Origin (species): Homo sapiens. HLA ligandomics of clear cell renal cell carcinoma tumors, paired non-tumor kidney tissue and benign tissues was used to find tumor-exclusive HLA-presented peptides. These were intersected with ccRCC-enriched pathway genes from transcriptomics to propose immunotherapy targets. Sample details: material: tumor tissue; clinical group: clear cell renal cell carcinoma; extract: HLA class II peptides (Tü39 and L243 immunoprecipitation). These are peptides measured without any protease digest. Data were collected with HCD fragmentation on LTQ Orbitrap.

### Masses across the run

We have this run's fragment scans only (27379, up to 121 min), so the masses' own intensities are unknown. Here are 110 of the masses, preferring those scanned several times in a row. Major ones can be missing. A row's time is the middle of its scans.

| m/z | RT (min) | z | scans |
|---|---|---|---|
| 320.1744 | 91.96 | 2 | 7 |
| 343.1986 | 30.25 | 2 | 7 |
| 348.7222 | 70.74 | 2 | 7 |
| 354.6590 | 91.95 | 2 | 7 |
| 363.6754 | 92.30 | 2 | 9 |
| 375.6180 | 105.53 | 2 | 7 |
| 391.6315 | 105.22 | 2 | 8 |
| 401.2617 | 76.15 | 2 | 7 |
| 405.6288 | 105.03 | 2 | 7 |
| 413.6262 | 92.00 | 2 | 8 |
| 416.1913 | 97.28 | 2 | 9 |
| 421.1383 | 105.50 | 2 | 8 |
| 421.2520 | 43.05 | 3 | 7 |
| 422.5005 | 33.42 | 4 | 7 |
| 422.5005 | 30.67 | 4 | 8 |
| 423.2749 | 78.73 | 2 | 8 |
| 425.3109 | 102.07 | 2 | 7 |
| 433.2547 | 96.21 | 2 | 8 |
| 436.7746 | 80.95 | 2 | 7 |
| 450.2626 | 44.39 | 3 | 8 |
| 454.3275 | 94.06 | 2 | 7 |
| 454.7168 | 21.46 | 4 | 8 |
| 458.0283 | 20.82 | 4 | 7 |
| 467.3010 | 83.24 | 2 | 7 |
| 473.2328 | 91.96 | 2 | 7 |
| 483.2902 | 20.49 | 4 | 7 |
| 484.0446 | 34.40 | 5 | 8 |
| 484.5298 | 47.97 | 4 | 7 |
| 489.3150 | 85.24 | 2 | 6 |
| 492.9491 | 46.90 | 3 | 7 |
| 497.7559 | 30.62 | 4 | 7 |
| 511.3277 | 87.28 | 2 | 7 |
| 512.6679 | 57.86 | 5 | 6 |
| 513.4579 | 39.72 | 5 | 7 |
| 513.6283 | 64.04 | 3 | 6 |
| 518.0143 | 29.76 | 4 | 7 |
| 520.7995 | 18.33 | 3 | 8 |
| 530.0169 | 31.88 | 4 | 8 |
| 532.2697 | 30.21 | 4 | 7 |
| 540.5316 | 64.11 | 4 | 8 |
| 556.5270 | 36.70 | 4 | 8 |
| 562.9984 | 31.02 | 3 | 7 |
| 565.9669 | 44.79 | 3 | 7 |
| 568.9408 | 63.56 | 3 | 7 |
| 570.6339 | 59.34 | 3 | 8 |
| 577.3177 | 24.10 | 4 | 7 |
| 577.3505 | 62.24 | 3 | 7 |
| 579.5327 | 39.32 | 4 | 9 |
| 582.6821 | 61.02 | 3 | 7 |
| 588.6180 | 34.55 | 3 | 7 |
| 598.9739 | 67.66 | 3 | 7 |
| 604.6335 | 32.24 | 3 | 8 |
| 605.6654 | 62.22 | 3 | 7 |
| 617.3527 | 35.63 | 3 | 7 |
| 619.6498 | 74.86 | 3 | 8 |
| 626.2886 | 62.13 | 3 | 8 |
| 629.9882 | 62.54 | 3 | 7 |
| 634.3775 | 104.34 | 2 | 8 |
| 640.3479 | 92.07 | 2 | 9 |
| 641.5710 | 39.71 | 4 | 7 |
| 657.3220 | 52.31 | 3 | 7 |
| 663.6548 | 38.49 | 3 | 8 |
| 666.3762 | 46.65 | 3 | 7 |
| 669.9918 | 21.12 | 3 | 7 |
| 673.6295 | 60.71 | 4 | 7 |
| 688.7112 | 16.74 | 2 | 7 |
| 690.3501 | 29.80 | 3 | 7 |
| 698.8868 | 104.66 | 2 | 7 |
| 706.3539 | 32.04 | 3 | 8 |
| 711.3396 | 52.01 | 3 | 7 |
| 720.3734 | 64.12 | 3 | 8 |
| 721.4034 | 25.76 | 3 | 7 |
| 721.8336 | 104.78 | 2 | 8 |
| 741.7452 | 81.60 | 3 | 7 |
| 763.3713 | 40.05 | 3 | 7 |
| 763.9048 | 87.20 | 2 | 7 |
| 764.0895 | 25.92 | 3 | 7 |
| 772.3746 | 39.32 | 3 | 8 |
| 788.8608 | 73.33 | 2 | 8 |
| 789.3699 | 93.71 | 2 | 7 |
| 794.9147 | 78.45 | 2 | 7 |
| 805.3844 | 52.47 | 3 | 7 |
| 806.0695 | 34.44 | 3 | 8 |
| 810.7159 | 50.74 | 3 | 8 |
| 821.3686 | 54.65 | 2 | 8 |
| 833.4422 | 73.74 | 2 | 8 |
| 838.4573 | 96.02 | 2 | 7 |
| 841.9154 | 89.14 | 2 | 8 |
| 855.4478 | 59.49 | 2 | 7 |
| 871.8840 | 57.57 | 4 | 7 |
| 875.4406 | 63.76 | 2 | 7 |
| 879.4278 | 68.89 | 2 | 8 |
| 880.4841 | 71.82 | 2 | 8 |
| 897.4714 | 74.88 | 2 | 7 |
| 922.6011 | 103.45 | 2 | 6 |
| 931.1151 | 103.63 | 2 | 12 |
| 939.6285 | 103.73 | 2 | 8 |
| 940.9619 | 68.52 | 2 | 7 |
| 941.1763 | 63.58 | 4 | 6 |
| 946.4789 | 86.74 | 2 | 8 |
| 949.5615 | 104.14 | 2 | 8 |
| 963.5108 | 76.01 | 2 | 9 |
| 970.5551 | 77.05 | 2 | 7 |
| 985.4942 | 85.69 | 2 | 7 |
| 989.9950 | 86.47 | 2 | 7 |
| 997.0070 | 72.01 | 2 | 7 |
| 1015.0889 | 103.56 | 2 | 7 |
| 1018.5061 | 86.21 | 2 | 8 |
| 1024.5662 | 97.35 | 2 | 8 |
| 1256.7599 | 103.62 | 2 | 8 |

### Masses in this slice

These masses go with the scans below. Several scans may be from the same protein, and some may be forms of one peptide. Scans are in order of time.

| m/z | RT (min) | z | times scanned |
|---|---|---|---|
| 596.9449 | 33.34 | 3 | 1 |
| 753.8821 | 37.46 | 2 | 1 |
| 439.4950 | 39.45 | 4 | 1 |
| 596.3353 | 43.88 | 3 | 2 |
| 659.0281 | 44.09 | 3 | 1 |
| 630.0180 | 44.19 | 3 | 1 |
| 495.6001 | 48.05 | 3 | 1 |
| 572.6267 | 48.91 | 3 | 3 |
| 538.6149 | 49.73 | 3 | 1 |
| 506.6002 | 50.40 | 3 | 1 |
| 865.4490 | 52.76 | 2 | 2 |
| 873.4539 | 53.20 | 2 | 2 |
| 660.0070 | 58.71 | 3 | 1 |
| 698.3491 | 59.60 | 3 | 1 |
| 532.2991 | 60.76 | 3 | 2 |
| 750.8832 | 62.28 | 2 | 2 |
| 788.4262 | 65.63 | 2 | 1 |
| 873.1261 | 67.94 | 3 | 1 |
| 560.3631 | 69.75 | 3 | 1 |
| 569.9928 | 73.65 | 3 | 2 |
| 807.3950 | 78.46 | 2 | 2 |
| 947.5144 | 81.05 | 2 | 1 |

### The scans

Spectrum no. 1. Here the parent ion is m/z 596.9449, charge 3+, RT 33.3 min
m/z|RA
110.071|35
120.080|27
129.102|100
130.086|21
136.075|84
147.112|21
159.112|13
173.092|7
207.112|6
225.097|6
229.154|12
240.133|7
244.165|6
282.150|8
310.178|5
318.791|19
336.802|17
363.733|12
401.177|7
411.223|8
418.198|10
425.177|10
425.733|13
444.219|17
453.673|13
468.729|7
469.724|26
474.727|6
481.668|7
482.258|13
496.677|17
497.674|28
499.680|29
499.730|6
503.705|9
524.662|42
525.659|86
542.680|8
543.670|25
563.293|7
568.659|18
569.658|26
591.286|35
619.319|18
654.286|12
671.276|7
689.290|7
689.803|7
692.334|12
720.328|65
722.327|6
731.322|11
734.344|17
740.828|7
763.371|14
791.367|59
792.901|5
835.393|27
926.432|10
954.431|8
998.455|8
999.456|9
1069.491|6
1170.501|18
Fragment ions:
- 147.112: y1
- 310.178: y2
- 411.223: y3
- 482.258: y4
- 619.319: y5
- 734.344: y6
- 835.393: y7
- 418.198: y7^2
- 998.455: y8
- 499.730: y8^2
- 1069.491: y9
- 444.219: b4
- 591.286: b5
- 720.328: b6
- 791.367: b7
- 954.431: b8
- 1170.501: b10
- 654.286: b11^2
- 689.803: b12^2
- 129.102: y1-18
- 130.086: y1-17
- 731.322: b13-18^2
- 563.293: a5
- 692.334: a6
- 763.371: a7
- 926.432: a8
- 173.092: internal AT
- 425.177: internal TDHA
- 110.071: imm(H)
- 120.080: imm(F)
- 136.075: imm(Y)
- 999.456: y8 13C
Possible identities:
1) SREAFEAYTDHATYK [almost certain, 99%]

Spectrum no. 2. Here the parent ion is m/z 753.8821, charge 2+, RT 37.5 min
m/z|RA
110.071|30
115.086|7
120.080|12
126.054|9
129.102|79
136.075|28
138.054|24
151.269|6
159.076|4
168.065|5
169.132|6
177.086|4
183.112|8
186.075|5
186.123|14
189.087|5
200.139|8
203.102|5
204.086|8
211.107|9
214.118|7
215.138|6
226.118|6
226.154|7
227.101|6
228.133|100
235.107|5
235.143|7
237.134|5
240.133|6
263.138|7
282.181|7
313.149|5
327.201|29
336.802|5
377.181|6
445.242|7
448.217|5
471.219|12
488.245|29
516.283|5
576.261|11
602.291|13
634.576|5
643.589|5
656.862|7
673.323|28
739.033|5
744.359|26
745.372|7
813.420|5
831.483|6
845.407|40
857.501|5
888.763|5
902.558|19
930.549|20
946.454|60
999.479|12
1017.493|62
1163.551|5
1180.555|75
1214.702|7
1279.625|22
Fragment ions:
- 488.245: y4
- 602.291: y5
- 673.323: y6
- 744.359: y7
- 845.407: y8
- 946.454: y9
- 1017.493: y10
- 1180.555: y11
- 1279.625: y12
- 228.133: b2
- 327.201: b3
- 471.219: y4-17
- 999.479: y10-18
- 211.107: b2-17
- 200.139: a2
- 186.123: internal NV-28
- 203.102: internal TT
- 214.118: internal NV
- 235.107: internal YA
- 235.143: internal VY-28
- 263.138: internal VY
- 377.181: internal NVY
- 448.217: internal NVYA
- 136.075: imm(Y)
Possible identities:
1) INVYATTAANPRES [almost certain, 99%]

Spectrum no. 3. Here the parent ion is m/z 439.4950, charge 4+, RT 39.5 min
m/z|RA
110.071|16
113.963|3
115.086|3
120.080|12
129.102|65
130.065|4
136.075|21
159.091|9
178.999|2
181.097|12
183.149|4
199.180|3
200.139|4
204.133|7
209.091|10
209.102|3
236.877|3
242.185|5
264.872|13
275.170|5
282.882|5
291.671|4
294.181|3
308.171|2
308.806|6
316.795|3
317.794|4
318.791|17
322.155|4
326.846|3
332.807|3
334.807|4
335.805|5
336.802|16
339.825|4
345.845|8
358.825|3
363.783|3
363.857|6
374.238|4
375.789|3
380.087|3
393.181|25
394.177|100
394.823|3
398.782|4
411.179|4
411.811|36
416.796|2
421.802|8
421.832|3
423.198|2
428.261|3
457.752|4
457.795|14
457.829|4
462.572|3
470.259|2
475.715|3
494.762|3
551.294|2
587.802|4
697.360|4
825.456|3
Fragment ions:
- 204.133: y2
- 275.170: y3
- 374.238: y4
- 291.671: y6^2
- 697.360: y7
- 825.456: y8
- 494.762: y9^2
- 587.802: y10^2
- 209.091: b2-18
- 110.071: imm(H)
- 136.075: imm(Y)
- 159.091: imm(W)
Possible identities:
1) EPILKWYKDAHVAKG [almost certain, 99%]

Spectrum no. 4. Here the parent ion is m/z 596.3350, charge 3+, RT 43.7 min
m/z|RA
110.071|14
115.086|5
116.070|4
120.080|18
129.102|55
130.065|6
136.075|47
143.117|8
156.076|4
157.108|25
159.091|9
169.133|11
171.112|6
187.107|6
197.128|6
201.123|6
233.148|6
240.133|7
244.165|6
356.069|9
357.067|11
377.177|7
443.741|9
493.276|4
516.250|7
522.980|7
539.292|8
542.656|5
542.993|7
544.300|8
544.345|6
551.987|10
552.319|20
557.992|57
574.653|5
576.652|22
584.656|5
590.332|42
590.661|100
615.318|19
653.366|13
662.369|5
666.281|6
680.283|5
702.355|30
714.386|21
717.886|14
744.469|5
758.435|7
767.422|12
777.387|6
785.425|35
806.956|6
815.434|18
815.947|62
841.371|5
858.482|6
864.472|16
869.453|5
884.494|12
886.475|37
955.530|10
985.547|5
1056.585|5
Fragment ions:
- 377.177: y3
- 653.366: y12^2
- 717.886: y13^2
- 767.422: y14^2
- 815.947: y15^2
- 544.300: y15^3
- 539.292: b5
- 702.355: b6
- 815.434: b7
- 886.475: b8
- 443.741: b8^2
- 985.547: b9
- 493.276: b9^2
- 1056.585: b10
- 516.250: y4-17
- 615.318: y5-17
- 714.386: y6-17
- 785.425: y7-17
- 884.494: y8-17
- 955.530: y9-17
- 869.453: b8-17
- 858.482: a8
- 590.332: parent-18^3
- 590.661: parent-17^3
- 143.117: internal AV-28
- 169.133: internal PV-28
- 171.112: internal AV
- 197.128: internal PV
- 136.075: imm(Y)
Possible identities:
1) RPVEGYLAVAVVRRSD [almost certain, 99%]

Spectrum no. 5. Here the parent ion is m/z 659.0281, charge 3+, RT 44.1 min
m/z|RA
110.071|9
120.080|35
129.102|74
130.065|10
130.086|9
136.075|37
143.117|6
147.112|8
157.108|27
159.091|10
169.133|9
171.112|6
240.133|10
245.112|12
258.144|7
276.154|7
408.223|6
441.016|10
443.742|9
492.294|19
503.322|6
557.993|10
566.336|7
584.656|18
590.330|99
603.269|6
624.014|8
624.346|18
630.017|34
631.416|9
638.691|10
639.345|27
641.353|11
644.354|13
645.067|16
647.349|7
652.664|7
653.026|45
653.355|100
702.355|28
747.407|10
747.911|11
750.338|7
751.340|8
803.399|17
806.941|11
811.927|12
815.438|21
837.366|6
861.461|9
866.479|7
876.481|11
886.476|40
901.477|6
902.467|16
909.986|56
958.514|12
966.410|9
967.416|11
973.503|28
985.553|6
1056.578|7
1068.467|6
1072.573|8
Against scan 4, this peptide measures about 188.08 Da heavier. Recurring here: scan 4's b6, b7, b8, b8^2, b9 and b10. Shifted by that mass, divided by the ion's charge: that scan's y12^2 to 747.407 (y14^2 here), y13^2 to 811.927 (y15^2 here), y14^2 to 861.461 (y16^2 here), y15^2 to 909.986 (y17^2 here).
Fragment ions:
- 747.407: y14^2
- 811.927: y15^2
- 861.461: y16^2
- 909.986: y17^2
- 702.355: b6
- 815.438: b7
- 408.223: b7^2
- 886.476: b8
- 443.742: b8^2
- 985.553: b9
- 1056.578: b10
- 803.399: y7-17
- 901.477: y8-18
- 902.467: y8-17
- 973.503: y9-17
- 1072.573: y10-17
- 876.481: b16-17^2
- 653.026: parent-18^3
- 653.355: parent-17^3
- 143.117: internal AV-28
- 171.112: internal AV
- 136.075: imm(Y)
- 747.911: y14^2 13C
Possible identities:
1) RPVEGYLAVAVVRRSDTS [almost certain, 99%]
Likely co-fragmented peptide: MREWFSETFQKVKEK (3+, m/z 658.34): y1 147.112, y2 276.154, b4 603.269, y5 631.416, b5 750.338, b6 837.366, b7 966.410

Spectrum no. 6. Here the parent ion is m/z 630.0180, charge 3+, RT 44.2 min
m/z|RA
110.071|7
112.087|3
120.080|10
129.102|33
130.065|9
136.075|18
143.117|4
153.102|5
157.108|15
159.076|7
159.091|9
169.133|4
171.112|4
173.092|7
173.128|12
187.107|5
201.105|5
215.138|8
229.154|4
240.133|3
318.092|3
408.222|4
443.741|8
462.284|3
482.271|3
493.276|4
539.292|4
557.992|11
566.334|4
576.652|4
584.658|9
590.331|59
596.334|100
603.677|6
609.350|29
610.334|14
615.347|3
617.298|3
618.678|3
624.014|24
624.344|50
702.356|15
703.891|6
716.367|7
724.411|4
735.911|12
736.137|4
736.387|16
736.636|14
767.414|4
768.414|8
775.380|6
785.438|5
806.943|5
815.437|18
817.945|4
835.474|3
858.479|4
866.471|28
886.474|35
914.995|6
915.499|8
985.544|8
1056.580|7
Against scan 5, the neutral mass is about 87.03 Da lighter. Recurring here: scan 5's b6, b7, b7^2, b8, b8^2, b9 and b10. Shifted by that mass, divided by the ion's charge: scan 5's y14^2 to 703.891 (y13^2 here), y15^2 to 768.414 (y14^2 here), y16^2 to 817.945 (y15^2 here), y17^2 to 866.471 (y16^2 here).
Fragment ions:
- 703.891: y13^2
- 768.414: y14^2
- 817.945: y15^2
- 866.471: y16^2
- 482.271: b4
- 539.292: b5
- 702.356: b6
- 815.437: b7
- 408.222: b7^2
- 886.474: b8
- 443.741: b8^2
- 985.544: b9
- 493.276: b9^2
- 1056.580: b10
- 617.298: y5-17
- 716.367: y6-17
- 858.479: a8
- 624.014: parent-18^3
- 624.344: parent-17^3
- 112.087: imm(R-17)
- 136.075: imm(Y)
Possible identities:
1) RPVEGYLAVAVVRRSDT [almost certain, 99%]

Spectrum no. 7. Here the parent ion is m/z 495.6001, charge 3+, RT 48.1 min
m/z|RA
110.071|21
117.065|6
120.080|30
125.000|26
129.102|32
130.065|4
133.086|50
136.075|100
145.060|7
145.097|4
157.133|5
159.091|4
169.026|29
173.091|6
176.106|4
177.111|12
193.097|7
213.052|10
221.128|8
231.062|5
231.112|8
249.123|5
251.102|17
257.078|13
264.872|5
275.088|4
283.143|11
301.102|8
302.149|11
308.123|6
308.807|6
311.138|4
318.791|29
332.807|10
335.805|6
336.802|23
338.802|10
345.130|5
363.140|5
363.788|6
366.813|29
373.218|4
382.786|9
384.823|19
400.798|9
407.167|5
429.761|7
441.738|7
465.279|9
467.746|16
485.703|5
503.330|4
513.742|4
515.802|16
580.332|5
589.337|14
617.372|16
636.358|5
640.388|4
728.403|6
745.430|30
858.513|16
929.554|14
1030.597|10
Fragment ions:
- 503.330: y4
- 617.372: y5
- 745.430: y6
- 373.218: y6^2
- 858.513: y7
- 429.761: y7^2
- 929.554: y8
- 465.279: y8^2
- 1030.597: y9
- 515.802: y9^2
- 589.337: y10^2
- 145.060: b2
- 308.123: b3
- 728.403: y6-17
- 580.332: y10-18^2
- 117.065: a2
- 120.080: imm(F)
- 136.075: imm(Y)
Possible identities:
1) SGYFTAIQNLRKS [almost certain, 99%]

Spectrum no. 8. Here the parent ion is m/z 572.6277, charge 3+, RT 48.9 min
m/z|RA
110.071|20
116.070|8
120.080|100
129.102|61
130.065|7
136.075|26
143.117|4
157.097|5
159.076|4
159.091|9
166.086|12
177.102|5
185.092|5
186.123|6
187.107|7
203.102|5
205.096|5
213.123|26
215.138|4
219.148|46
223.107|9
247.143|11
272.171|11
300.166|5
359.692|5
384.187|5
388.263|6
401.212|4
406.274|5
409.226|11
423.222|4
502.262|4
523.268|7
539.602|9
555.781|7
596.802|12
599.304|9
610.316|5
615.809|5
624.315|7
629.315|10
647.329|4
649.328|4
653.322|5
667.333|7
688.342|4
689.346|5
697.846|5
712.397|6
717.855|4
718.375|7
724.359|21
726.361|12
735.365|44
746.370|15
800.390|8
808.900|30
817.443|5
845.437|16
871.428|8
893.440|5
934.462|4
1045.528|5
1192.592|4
Fragment ions:
- 166.086: y1
- 223.107: y2
- 610.316: y6
- 667.333: y7
- 724.359: y8
- 871.428: y9
- 735.365: y14^2
- 808.900: y15^2
- 539.602: y15^3
- 247.143: b2
- 845.437: b7
- 423.222: b7^2
- 205.096: y2-18
- 649.328: y7-18
- 624.315: y12-18^2
- 697.846: y13-18^2
- 726.361: y14-18^2
- 800.390: y15-17^2
- 688.342: b13-17^2
- 219.148: a2
- 817.443: a7
- 159.076: internal TG
- 185.092: internal TT-18
- 186.123: internal GK
- 203.102: internal TT
- 300.166: internal GGGK
- 110.071: imm(H)
- 120.080: imm(F)
Possible identities:
1) VFGFRTHFGGGKTTGF [almost certain, 99%]

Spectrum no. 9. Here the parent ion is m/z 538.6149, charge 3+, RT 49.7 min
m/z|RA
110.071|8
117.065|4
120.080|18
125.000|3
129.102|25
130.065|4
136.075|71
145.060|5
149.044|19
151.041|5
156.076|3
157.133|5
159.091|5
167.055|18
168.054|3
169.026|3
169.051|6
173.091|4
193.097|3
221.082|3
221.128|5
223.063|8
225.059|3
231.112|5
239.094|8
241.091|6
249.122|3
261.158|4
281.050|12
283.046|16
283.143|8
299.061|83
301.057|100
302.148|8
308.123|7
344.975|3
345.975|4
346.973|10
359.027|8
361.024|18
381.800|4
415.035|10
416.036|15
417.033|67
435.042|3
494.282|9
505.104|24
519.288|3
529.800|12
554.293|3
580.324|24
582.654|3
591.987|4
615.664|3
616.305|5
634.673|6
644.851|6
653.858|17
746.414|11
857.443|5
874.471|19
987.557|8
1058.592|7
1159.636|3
Relative to scan 7, this peptide measures about 129.04 Da heavier. Recurring here: scan 7's b2 and b3. Moved by the same mass, divided by the ion's charge: that scan's y5 to 746.414 (y6 here), y6 to 874.471 (y7 here), y7 to 987.557 (y8 here), y7^2 to 494.282 (y8^2 here), y8 to 1058.592 (y9 here).
Fragment ions:
- 519.288: y4
- 746.414: y6
- 874.471: y7
- 987.557: y8
- 494.282: y8^2
- 1058.592: y9
- 529.800: y9^2
- 1159.636: y10
- 580.324: y10^2
- 653.858: y11^2
- 145.060: b2
- 308.123: b3
- 173.091: y3-18^2
- 857.443: y7-17
- 644.851: y11-18^2
- 117.065: a2
- 120.080: imm(F)
- 136.075: imm(Y)
Possible identities:
1) SGYFTAIQNLRKSE [almost certain, 99%]

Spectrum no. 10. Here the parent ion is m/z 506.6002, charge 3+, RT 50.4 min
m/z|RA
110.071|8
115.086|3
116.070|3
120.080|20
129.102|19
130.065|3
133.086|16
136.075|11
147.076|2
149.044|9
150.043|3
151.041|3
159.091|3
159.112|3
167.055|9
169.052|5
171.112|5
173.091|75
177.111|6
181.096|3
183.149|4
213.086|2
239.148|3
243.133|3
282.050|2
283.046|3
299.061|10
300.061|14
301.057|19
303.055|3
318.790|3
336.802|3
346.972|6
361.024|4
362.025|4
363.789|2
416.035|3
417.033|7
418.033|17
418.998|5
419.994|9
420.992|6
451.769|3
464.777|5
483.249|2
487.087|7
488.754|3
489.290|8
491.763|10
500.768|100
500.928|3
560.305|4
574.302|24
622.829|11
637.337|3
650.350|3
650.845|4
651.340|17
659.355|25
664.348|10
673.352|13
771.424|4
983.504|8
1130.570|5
Fragment ions:
- 173.091: y2
- 500.768: b8^2
- 574.302: b9^2
- 622.829: b10^2
- 673.352: b11^2
- 771.424: b6-17
- 983.504: b8-17
- 491.763: b8-18^2
- 1130.570: b9-17
- 664.348: b11-18^2
- 500.928: parent-17^3
- 213.086: internal PD
- 120.080: imm(F)
Possible identities:
1) QRIRSFPDFPTPG [highly likely, 90%]

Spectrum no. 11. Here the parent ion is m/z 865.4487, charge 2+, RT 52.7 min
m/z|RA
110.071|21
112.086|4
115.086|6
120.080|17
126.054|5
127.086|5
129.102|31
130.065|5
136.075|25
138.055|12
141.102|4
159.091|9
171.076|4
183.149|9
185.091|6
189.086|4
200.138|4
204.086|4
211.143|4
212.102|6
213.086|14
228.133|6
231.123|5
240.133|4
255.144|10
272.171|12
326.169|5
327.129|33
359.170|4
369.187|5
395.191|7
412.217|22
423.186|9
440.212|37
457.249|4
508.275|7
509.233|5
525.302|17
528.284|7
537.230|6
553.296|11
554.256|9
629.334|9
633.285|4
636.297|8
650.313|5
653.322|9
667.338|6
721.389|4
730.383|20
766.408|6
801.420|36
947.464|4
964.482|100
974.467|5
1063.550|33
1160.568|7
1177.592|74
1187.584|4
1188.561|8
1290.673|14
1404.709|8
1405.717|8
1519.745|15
Fragment ions:
- 272.171: y2
- 457.249: y4
- 528.284: y5
- 629.334: y6
- 730.383: y7
- 801.420: y8
- 964.482: y9
- 1063.550: y10
- 1177.592: y11
- 1290.673: y12
- 1404.709: y13
- 1519.745: y14
- 211.143: b2
- 326.169: b3
- 440.212: b4
- 553.296: b5
- 667.338: b6
- 766.408: b7
- 255.144: y2-17
- 369.187: y3-17
- 1160.568: y11-17
- 423.186: b4-17
- 650.313: b6-17
- 183.149: a2
- 412.217: a4
- 525.302: a5
- 185.091: internal PD-28
- 200.138: internal NI-28
- 212.102: internal NP
- 213.086: internal PD
- 228.133: internal NI
- 327.129: internal PDN
- 554.256: internal PDNIN
- 653.322: internal PDNINV
- 112.086: imm(R-17)
- 136.075: imm(Y)
- 1405.717: y13 13C
Possible identities:
1) LPDNINVYATTAANPR [almost certain, 99%]

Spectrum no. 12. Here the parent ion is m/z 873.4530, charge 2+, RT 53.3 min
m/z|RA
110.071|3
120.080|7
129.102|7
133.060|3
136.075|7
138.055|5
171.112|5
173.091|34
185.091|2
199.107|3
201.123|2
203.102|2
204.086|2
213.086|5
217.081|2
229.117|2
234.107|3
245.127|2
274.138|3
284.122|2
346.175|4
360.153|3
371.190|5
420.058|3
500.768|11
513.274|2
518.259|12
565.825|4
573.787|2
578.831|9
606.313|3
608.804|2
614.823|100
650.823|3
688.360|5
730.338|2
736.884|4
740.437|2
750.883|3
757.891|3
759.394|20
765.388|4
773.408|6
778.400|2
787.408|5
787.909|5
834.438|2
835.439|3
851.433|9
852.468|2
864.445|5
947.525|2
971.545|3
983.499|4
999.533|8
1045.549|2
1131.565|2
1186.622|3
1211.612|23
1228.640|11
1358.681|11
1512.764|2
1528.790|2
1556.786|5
Relative to scan 10, the neutral mass is about 228.11 Da heavier. Shared peaks include scan 10's y2. Moved by the same mass, divided by the ion's charge: scan 10's b8^2 to 614.823 (b10^2 here), b9^2 to 688.360 (b11^2 here), b10^2 to 736.884 (b12^2 here), b11^2 to 787.408 (b13^2 here).
Fragment ions:
- 173.091: y2
- 274.138: y3
- 371.190: y4
- 518.259: y5
- 730.338: y7
- 759.394: y13^2
- 229.117: b2
- 513.274: b4
- 1228.640: b10
- 614.823: b10^2
- 688.360: b11^2
- 736.884: b12^2
- 787.408: b13^2
- 608.804: y11-17^2
- 750.883: y13-17^2
- 852.468: b7-17
- 999.533: b8-17
- 1211.612: b10-17
- 606.313: b10-17^2
- 1358.681: b11-17
- 1556.786: b13-17
- 778.400: b13-18^2
- 201.123: a2
- 864.445: parent-18^2
- 171.112: internal PT-28
- 185.091: internal PD-28
- 199.107: internal PT
- 213.086: internal PD
- 245.127: internal FP
- 346.175: internal FPT
- 360.153: internal FPD
- 120.080: imm(F)
- 787.909: b13^2 13C
Possible identities:
1) VEQRIRSFPDFPTPG [almost certain, 99%]

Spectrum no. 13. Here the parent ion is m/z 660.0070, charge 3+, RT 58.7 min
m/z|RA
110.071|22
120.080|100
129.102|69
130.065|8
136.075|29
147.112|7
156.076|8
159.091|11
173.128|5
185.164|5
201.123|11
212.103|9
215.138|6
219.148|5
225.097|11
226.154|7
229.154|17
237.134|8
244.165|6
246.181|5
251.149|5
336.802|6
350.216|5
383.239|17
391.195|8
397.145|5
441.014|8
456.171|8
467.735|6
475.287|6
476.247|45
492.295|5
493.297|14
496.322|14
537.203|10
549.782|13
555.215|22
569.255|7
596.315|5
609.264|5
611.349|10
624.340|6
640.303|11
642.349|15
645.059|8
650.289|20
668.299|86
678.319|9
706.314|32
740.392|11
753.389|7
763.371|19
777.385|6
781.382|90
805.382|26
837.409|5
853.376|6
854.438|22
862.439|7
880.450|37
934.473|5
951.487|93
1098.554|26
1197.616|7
Fragment ions:
- 147.112: y1
- 246.181: y2
- 383.239: y3
- 496.322: y4
- 611.349: y5
- 740.392: y6
- 854.438: y7
- 951.487: y8
- 476.247: y8^2
- 1098.554: y9
- 549.782: y9^2
- 1197.616: y10
- 397.145: b4
- 555.215: b6
- 668.299: b7
- 781.382: b8
- 391.195: b8^2
- 880.450: b9
- 129.102: y1-18
- 229.154: y2-17
- 837.409: y7-17
- 467.735: y8-17^2
- 537.203: b6-18
- 650.289: b7-18
- 763.371: b8-18
- 862.439: b9-18
- 225.097: a2
- 640.303: a7
- 753.389: a8
- 212.103: internal PN
- 237.134: internal HV
- 251.149: internal LH
- 350.216: internal LHV
- 456.171: internal PNED
- 569.255: internal PNEDL
- 706.314: internal PNEDLH
- 110.071: imm(H)
- 120.080: imm(F)
Possible identities:
1) DHGSTGILVFPNEDLHVK [almost certain, 98%]

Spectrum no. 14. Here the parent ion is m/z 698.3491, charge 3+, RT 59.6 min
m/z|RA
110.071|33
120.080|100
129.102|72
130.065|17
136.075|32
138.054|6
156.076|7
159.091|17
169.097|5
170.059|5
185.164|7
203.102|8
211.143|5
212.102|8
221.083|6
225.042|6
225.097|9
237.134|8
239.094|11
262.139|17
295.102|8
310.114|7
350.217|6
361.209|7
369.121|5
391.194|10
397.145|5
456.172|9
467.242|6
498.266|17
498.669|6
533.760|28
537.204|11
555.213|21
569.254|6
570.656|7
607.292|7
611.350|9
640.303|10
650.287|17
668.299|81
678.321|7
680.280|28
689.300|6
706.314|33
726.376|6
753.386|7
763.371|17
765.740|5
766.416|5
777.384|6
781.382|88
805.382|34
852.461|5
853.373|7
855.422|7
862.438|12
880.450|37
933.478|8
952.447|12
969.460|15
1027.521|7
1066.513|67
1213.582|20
Against scan 13, the neutral mass is about 115.03 Da heavier. Recurring here: scan 13's b4, b6, b7, b8, b8^2 and b9. Shifted by that mass: that scan's y1 to 262.139 (y2 here), y2 to 361.209 (y3 here), y3 to 498.266 (y4 here), y4 to 611.350 (y5 here), y5 to 726.376 (y6 here).
Fragment ions:
- 262.139: y2
- 361.209: y3
- 498.266: y4
- 611.350: y5
- 726.376: y6
- 855.422: y7
- 969.460: y8
- 1066.513: y9
- 533.760: y9^2
- 1213.582: y10
- 607.292: y10^2
- 310.114: b3
- 397.145: b4
- 555.213: b6
- 668.299: b7
- 781.382: b8
- 391.194: b8^2
- 880.450: b9
- 1027.521: b10
- 537.204: b6-18
- 650.287: b7-18
- 763.371: b8-18
- 862.438: b9-18
- 225.097: a2
- 640.303: a7
- 753.386: a8
- 852.461: a9
- 212.102: internal PN
- 237.134: internal HV
- 350.217: internal LHV
- 456.172: internal PNED
- 569.254: internal PNEDL
- 706.314: internal PNEDLH
- 110.071: imm(H)
- 120.080: imm(F)
Possible identities:
1) DHGSTGILVFPNEDLHVKD [almost certain, 99%]

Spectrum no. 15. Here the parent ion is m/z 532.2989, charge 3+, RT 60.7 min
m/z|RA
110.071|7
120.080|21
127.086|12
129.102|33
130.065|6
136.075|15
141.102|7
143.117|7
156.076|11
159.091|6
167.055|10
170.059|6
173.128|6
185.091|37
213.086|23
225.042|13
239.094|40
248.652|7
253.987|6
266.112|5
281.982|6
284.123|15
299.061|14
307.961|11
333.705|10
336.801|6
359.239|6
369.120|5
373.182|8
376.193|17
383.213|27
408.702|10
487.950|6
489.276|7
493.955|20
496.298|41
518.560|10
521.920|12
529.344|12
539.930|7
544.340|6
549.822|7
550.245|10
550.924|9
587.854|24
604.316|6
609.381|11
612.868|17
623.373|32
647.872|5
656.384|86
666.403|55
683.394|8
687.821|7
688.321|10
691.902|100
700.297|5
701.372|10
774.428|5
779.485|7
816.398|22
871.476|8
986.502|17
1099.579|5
Fragment ions:
- 156.076: y1
- 383.213: y3
- 496.298: y4
- 248.652: y4^2
- 609.381: y5
- 666.403: y6
- 333.705: y6^2
- 779.485: y7
- 612.868: y11^2
- 656.384: y12^2
- 691.902: y13^2
- 493.955: y14^3
- 213.086: b2
- 284.123: b3
- 373.182: b7^2
- 816.398: b8
- 408.702: b8^2
- 986.502: b10
- 1099.579: b11
- 647.872: y12-17^2
- 683.394: y13-17^2
- 266.112: b3-18
- 185.091: a2
- 110.071: imm(H)
- 120.080: imm(F)
Possible identities:
1) DPASFRAAIGLLARH [almost certain, 99%]

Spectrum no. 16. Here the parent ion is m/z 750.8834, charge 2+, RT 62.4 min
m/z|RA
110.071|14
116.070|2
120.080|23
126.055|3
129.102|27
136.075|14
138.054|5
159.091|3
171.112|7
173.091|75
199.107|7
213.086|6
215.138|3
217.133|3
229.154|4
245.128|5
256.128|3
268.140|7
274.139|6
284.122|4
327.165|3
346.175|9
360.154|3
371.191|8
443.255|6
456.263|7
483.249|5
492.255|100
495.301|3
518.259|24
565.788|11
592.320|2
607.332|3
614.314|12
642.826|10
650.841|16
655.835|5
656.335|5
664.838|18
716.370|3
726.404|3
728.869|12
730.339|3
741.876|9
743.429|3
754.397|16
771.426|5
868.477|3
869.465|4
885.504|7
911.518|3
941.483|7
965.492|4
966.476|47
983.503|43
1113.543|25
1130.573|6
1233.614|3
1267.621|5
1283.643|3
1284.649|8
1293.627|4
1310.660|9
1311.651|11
Against scan 10, this peptide measures about 17.03 Da lighter. Recurring here: scan 10's y2. Moved by the same mass, divided by the ion's charge: scan 10's b8^2 to 492.255, b9^2 to 565.788, b10^2 to 614.314, b11^2 to 664.838.
Fragment ions:
- 173.091: y2
- 274.139: y3
- 371.191: y4
- 518.259: y5
- 730.339: y7
- 1233.614: y11
- 268.140: b2
- 771.426: b6
- 868.477: b7
- 983.503: b8
- 492.255: b8^2
- 1130.573: b9
- 565.788: b9^2
- 614.314: b10^2
- 664.838: b11^2
- 256.128: y3-18
- 607.332: b5-17
- 754.397: b6-17
- 965.492: b8-18
- 966.476: b8-17
- 483.249: b8-18^2
- 1113.543: b9-17
- 1310.660: b11-18
- 1311.651: b11-17
- 655.835: b11-18^2
- 743.429: a6
- 741.876: parent-18^2
- 171.112: internal PT-28
- 199.107: internal PT
- 213.086: internal PD
- 217.133: internal FP-28
- 245.128: internal FP
- 346.175: internal FPT
- 360.154: internal FPD
- 120.080: imm(F)
- 656.335: b11-18^2 13C
Possible identities:
1) [Gln->pyro-Glu]-QRIRSFPDFPTPG [almost certain, 99%]

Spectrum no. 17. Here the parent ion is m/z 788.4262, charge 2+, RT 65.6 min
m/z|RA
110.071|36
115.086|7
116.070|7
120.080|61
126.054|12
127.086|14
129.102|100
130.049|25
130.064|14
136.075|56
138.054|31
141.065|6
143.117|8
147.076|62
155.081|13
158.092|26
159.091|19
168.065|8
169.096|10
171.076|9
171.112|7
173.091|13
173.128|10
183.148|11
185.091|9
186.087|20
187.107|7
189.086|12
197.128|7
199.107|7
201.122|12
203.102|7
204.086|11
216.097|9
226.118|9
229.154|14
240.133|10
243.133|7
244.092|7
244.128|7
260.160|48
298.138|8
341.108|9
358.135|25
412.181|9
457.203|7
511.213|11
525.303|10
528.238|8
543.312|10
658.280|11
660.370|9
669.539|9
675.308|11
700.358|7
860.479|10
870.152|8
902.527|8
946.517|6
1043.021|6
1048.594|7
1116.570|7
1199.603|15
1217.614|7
Fragment ions:
- 147.076: y1
- 260.160: y2
- 1048.594: y9
- 186.087: b2
- 358.135: b4
- 457.203: b5
- 528.238: b6
- 675.308: b7
- 1116.570: b11
- 1217.614: b12
- 130.049: y1-17
- 243.133: y2-17
- 341.108: b4-17
- 511.213: b6-17
- 658.280: b7-17
- 1199.603: b12-18
- 158.092: a2
- 244.092: internal AGD
- 120.080: imm(F)
Possible identities:
1) NAGDVAFVKDVTVLQ [almost certain, 99%]

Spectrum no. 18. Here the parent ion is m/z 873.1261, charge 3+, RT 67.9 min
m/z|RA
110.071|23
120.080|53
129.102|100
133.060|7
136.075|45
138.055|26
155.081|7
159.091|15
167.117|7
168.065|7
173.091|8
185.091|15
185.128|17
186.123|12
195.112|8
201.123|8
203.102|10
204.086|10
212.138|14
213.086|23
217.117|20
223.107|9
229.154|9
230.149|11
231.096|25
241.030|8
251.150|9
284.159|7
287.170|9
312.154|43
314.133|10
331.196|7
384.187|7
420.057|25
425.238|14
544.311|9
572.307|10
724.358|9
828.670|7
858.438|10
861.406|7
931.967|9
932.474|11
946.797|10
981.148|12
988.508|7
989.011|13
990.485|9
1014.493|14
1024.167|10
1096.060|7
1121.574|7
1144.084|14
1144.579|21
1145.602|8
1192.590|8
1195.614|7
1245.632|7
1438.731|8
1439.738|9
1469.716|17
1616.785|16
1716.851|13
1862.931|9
Fragment ions:
- 223.107: y2
- 724.358: y8
- 1469.716: y14
- 1616.785: y15
- 858.438: y16^2
- 1862.931: y17
- 931.967: y17^2
- 988.508: y18^2
- 1144.084: y21^2
- 230.149: b2
- 331.196: b3
- 990.485: y10-18
- 212.138: b2-18
- 287.170: internal GKT
- 312.154: internal PDV
- 314.133: internal TPD
- 425.238: internal PDVI
- 572.307: internal PDVIF
- 110.071: imm(H)
- 120.080: imm(F)
- 932.474: y17^2 13C
- 989.011: y18^2 13C
- 1144.579: y21^2 13C
Possible identities:
1) KTTPDVIFVFGFRTHFGGGKTTGF [highly likely, 90%]

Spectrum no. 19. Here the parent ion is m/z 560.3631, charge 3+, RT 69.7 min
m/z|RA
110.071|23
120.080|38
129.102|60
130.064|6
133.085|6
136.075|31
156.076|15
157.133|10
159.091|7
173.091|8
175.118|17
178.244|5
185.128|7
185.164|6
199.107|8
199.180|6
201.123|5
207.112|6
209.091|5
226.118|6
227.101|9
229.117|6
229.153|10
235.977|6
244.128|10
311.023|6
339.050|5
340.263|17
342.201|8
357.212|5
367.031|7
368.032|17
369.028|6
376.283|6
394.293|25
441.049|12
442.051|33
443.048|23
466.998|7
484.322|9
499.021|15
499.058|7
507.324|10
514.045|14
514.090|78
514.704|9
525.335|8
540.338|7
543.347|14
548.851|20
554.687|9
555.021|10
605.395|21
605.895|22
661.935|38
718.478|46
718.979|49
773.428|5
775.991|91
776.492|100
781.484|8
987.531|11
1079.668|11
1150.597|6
Fragment ions:
- 175.118: y1
- 484.322: y4
- 548.851: y9^2
- 605.395: y10^2
- 661.935: y11^2
- 718.478: y12^2
- 775.991: y13^2
- 244.128: b2
- 357.212: b3
- 1079.668: y9-17
- 540.338: y9-17^2
- 226.118: b2-18
- 227.101: b2-17
- 554.687: parent-17^3
- 342.201: internal DII
- 120.080: imm(F)
- 555.021: parent-17^3 13C
- 605.895: y10^2 13C
- 718.979: y12^2 13C
- 776.492: y13^2 13C
Possible identities:
1) KDIILPFRVIPLVR [almost certain, 99%]

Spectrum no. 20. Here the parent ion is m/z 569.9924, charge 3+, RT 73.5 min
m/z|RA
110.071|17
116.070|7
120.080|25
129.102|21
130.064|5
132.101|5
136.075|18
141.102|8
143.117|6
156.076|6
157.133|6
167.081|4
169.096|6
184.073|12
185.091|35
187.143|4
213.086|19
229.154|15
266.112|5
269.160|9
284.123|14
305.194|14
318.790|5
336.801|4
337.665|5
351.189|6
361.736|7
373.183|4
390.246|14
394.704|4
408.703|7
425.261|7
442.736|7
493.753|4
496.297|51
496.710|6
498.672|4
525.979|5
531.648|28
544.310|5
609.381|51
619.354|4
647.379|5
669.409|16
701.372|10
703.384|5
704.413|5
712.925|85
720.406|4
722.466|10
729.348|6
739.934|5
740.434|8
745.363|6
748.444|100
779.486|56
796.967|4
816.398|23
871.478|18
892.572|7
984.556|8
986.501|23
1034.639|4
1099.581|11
Compared with scan 15, this peptide measures about 113.08 Da heavier. The peaks in common include that scan's b2, b3, b7^2, b8, b8^2, b10 and b11. Moved by the same mass, divided by the ion's charge: scan 15's y1 to 269.160 (y2 here), y3 to 496.297 (y4 here), y4 to 609.381 (y5 here), y4^2 to 305.194 (y5^2 here), y5 to 722.466 (y6 here).
Fragment ions:
- 132.101: y1
- 269.160: y2
- 425.261: y3
- 496.297: y4
- 609.381: y5
- 305.194: y5^2
- 722.466: y6
- 361.736: y6^2
- 779.486: y7
- 390.246: y7^2
- 892.572: y8
- 1034.639: y10
- 669.409: y12^2
- 712.925: y13^2
- 748.444: y14^2
- 796.967: y15^2
- 531.648: y15^3
- 213.086: b2
- 284.123: b3
- 337.665: b6^2
- 745.363: b7
- 373.183: b7^2
- 816.398: b8
- 408.703: b8^2
- 986.501: b10
- 493.753: b10^2
- 1099.581: b11
- 720.406: b14^2
- 704.413: y13-17^2
- 739.934: y14-17^2
- 266.112: b3-18
- 185.091: a2
- 141.102: internal PA-28
- 169.096: internal PA
- 110.071: imm(H)
- 120.080: imm(F)
- 740.434: y14-17^2 13C
Possible identities:
1) DPASFRAAIGLLARHL [almost certain, 99%]

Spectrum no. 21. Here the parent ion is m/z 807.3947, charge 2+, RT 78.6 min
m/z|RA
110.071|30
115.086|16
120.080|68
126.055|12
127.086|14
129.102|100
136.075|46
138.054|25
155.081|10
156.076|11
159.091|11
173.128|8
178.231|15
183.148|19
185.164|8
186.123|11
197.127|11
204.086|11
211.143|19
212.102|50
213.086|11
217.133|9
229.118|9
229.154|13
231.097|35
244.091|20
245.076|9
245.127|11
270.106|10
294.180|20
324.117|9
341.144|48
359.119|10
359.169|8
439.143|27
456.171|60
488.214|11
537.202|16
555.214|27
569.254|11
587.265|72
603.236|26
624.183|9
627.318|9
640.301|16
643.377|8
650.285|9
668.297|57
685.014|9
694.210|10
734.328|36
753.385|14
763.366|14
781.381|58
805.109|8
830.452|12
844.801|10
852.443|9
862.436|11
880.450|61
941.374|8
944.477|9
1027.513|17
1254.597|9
Compared with scan 13, this peptide measures about 364.22 Da lighter. The peaks in common include that scan's b6, b7, b8 and b9. Moved by the same mass: that scan's y8 to 587.265 (y5 here), y9 to 734.328 (y6 here).
Fragment ions:
- 587.265: y5
- 734.328: y6
- 555.214: b6
- 668.297: b7
- 781.381: b8
- 880.450: b9
- 1027.513: b10
- 229.118: y2-18
- 569.254: y5-18
- 537.202: b6-18
- 650.285: b7-18
- 763.366: b8-18
- 862.436: b9-18
- 640.301: a7
- 753.385: a8
- 341.144: internal PNE
- 359.119: internal NED
- 359.169: internal FPN
- 456.171: internal PNED
- 488.214: internal FPNE
- 110.071: imm(H)
- 120.080: imm(F)
Possible identities:
1) DHGSTGILVFPNEDL [highly likely, 90%]

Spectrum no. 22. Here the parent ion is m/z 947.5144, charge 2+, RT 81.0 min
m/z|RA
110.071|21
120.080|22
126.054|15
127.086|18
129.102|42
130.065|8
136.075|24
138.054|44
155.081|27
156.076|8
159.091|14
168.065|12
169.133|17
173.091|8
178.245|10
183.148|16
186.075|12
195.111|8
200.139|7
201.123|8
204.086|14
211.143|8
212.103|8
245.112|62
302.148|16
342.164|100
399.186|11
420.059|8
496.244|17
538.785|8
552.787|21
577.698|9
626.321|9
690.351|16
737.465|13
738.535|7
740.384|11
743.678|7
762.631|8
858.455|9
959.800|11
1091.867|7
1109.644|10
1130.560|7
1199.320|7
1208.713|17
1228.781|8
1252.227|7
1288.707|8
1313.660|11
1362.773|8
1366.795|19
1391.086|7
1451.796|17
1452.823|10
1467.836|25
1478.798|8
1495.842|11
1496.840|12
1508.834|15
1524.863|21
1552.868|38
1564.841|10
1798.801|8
Fragment ions:
- 245.112: y2
- 342.164: y3
- 399.186: y4
- 1313.660: y11
- 737.465: b7
- 1208.713: b11
- 1495.842: b13
- 1552.868: b14
- 1478.798: b13-17
- 169.133: a2
- 1467.836: a13
- 1524.863: a14
- 120.080: imm(F)
- 159.091: imm(W)
- 1496.840: b13 13C
Possible identities:
1) VPIGTLRPFLNWTGPPE [highly likely, 90%]

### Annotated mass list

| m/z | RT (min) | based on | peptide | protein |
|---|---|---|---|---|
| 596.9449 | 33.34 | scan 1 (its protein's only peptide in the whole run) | SREAFEAYTDHATYK | PLXNB2 (rests on one peptide) |
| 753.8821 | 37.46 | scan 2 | INVYATTAANPRES | LGMN |
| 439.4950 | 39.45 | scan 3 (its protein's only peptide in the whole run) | EPILKWYKDAHVAKG | BZW1 (rests on one peptide) |
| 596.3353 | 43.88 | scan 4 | RPVEGYLAVAVVRRSD | LTF |
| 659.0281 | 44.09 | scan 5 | RPVEGYLAVAVVRRSDTS | LTF |
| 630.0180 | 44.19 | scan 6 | RPVEGYLAVAVVRRSDT | LTF |
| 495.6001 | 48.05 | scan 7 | SGYFTAIQNLRKS | LTF |
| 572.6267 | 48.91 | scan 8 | VFGFRTHFGGGKTTGF | RPS24 |
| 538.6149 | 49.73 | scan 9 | SGYFTAIQNLRKSE | LTF |
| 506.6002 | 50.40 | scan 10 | QRIRSFPDFPTPG | APRT |
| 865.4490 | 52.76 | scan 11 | LPDNINVYATTAANPR | LGMN |
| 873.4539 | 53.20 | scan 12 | VEQRIRSFPDFPTPG | APRT |
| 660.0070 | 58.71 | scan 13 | DHGSTGILVFPNEDLHVK | LGMN |
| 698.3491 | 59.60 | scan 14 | DHGSTGILVFPNEDLHVKD | LGMN |
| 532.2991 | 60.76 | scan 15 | DPASFRAAIGLLARH | APRT |
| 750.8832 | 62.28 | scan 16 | [Gln->pyro-Glu]-QRIRSFPDFPTPG | APRT |
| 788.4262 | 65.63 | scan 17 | NAGDVAFVKDVTVLQ | LTF |
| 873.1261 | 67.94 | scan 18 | KTTPDVIFVFGFRTHFGGGKTTGF | RPS24 |
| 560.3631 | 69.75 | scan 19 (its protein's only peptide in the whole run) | KDIILPFRVIPLVR | AP2M1 (rests on one peptide) |
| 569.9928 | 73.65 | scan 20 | DPASFRAAIGLLARHL | APRT |
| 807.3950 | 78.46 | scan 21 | DHGSTGILVFPNEDL | LGMN |
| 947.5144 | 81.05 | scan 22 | VPIGTLRPFLNWTGPPE | LTF |

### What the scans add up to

- Scans 2, 11, 13, 14 and 21: 5 peptides of Legumain (LGMN, Q99538). These scans cover residues 147-165 and 198-215 of its 433 residues.
- Scans 4, 5, 6, 7, 9, 17 and 22: 7 peptides of Lactotransferrin (LTF, P02788). These scans cover residues 146-162, 341-354, 449-466 and 557-571 of its 710 residues.
- Scans 8 and 18: 2 peptides of Small ribosomal subunit protein eS24 (RPS24, P62847). These scans cover residues 49-72 of its 133 residues.
- Scans 10, 12, 15, 16 and 20: 4 peptides of Adenine phosphoribosyltransferase (APRT, P07741). These scans cover residues 9-23 and 35-50 of its 180 residues.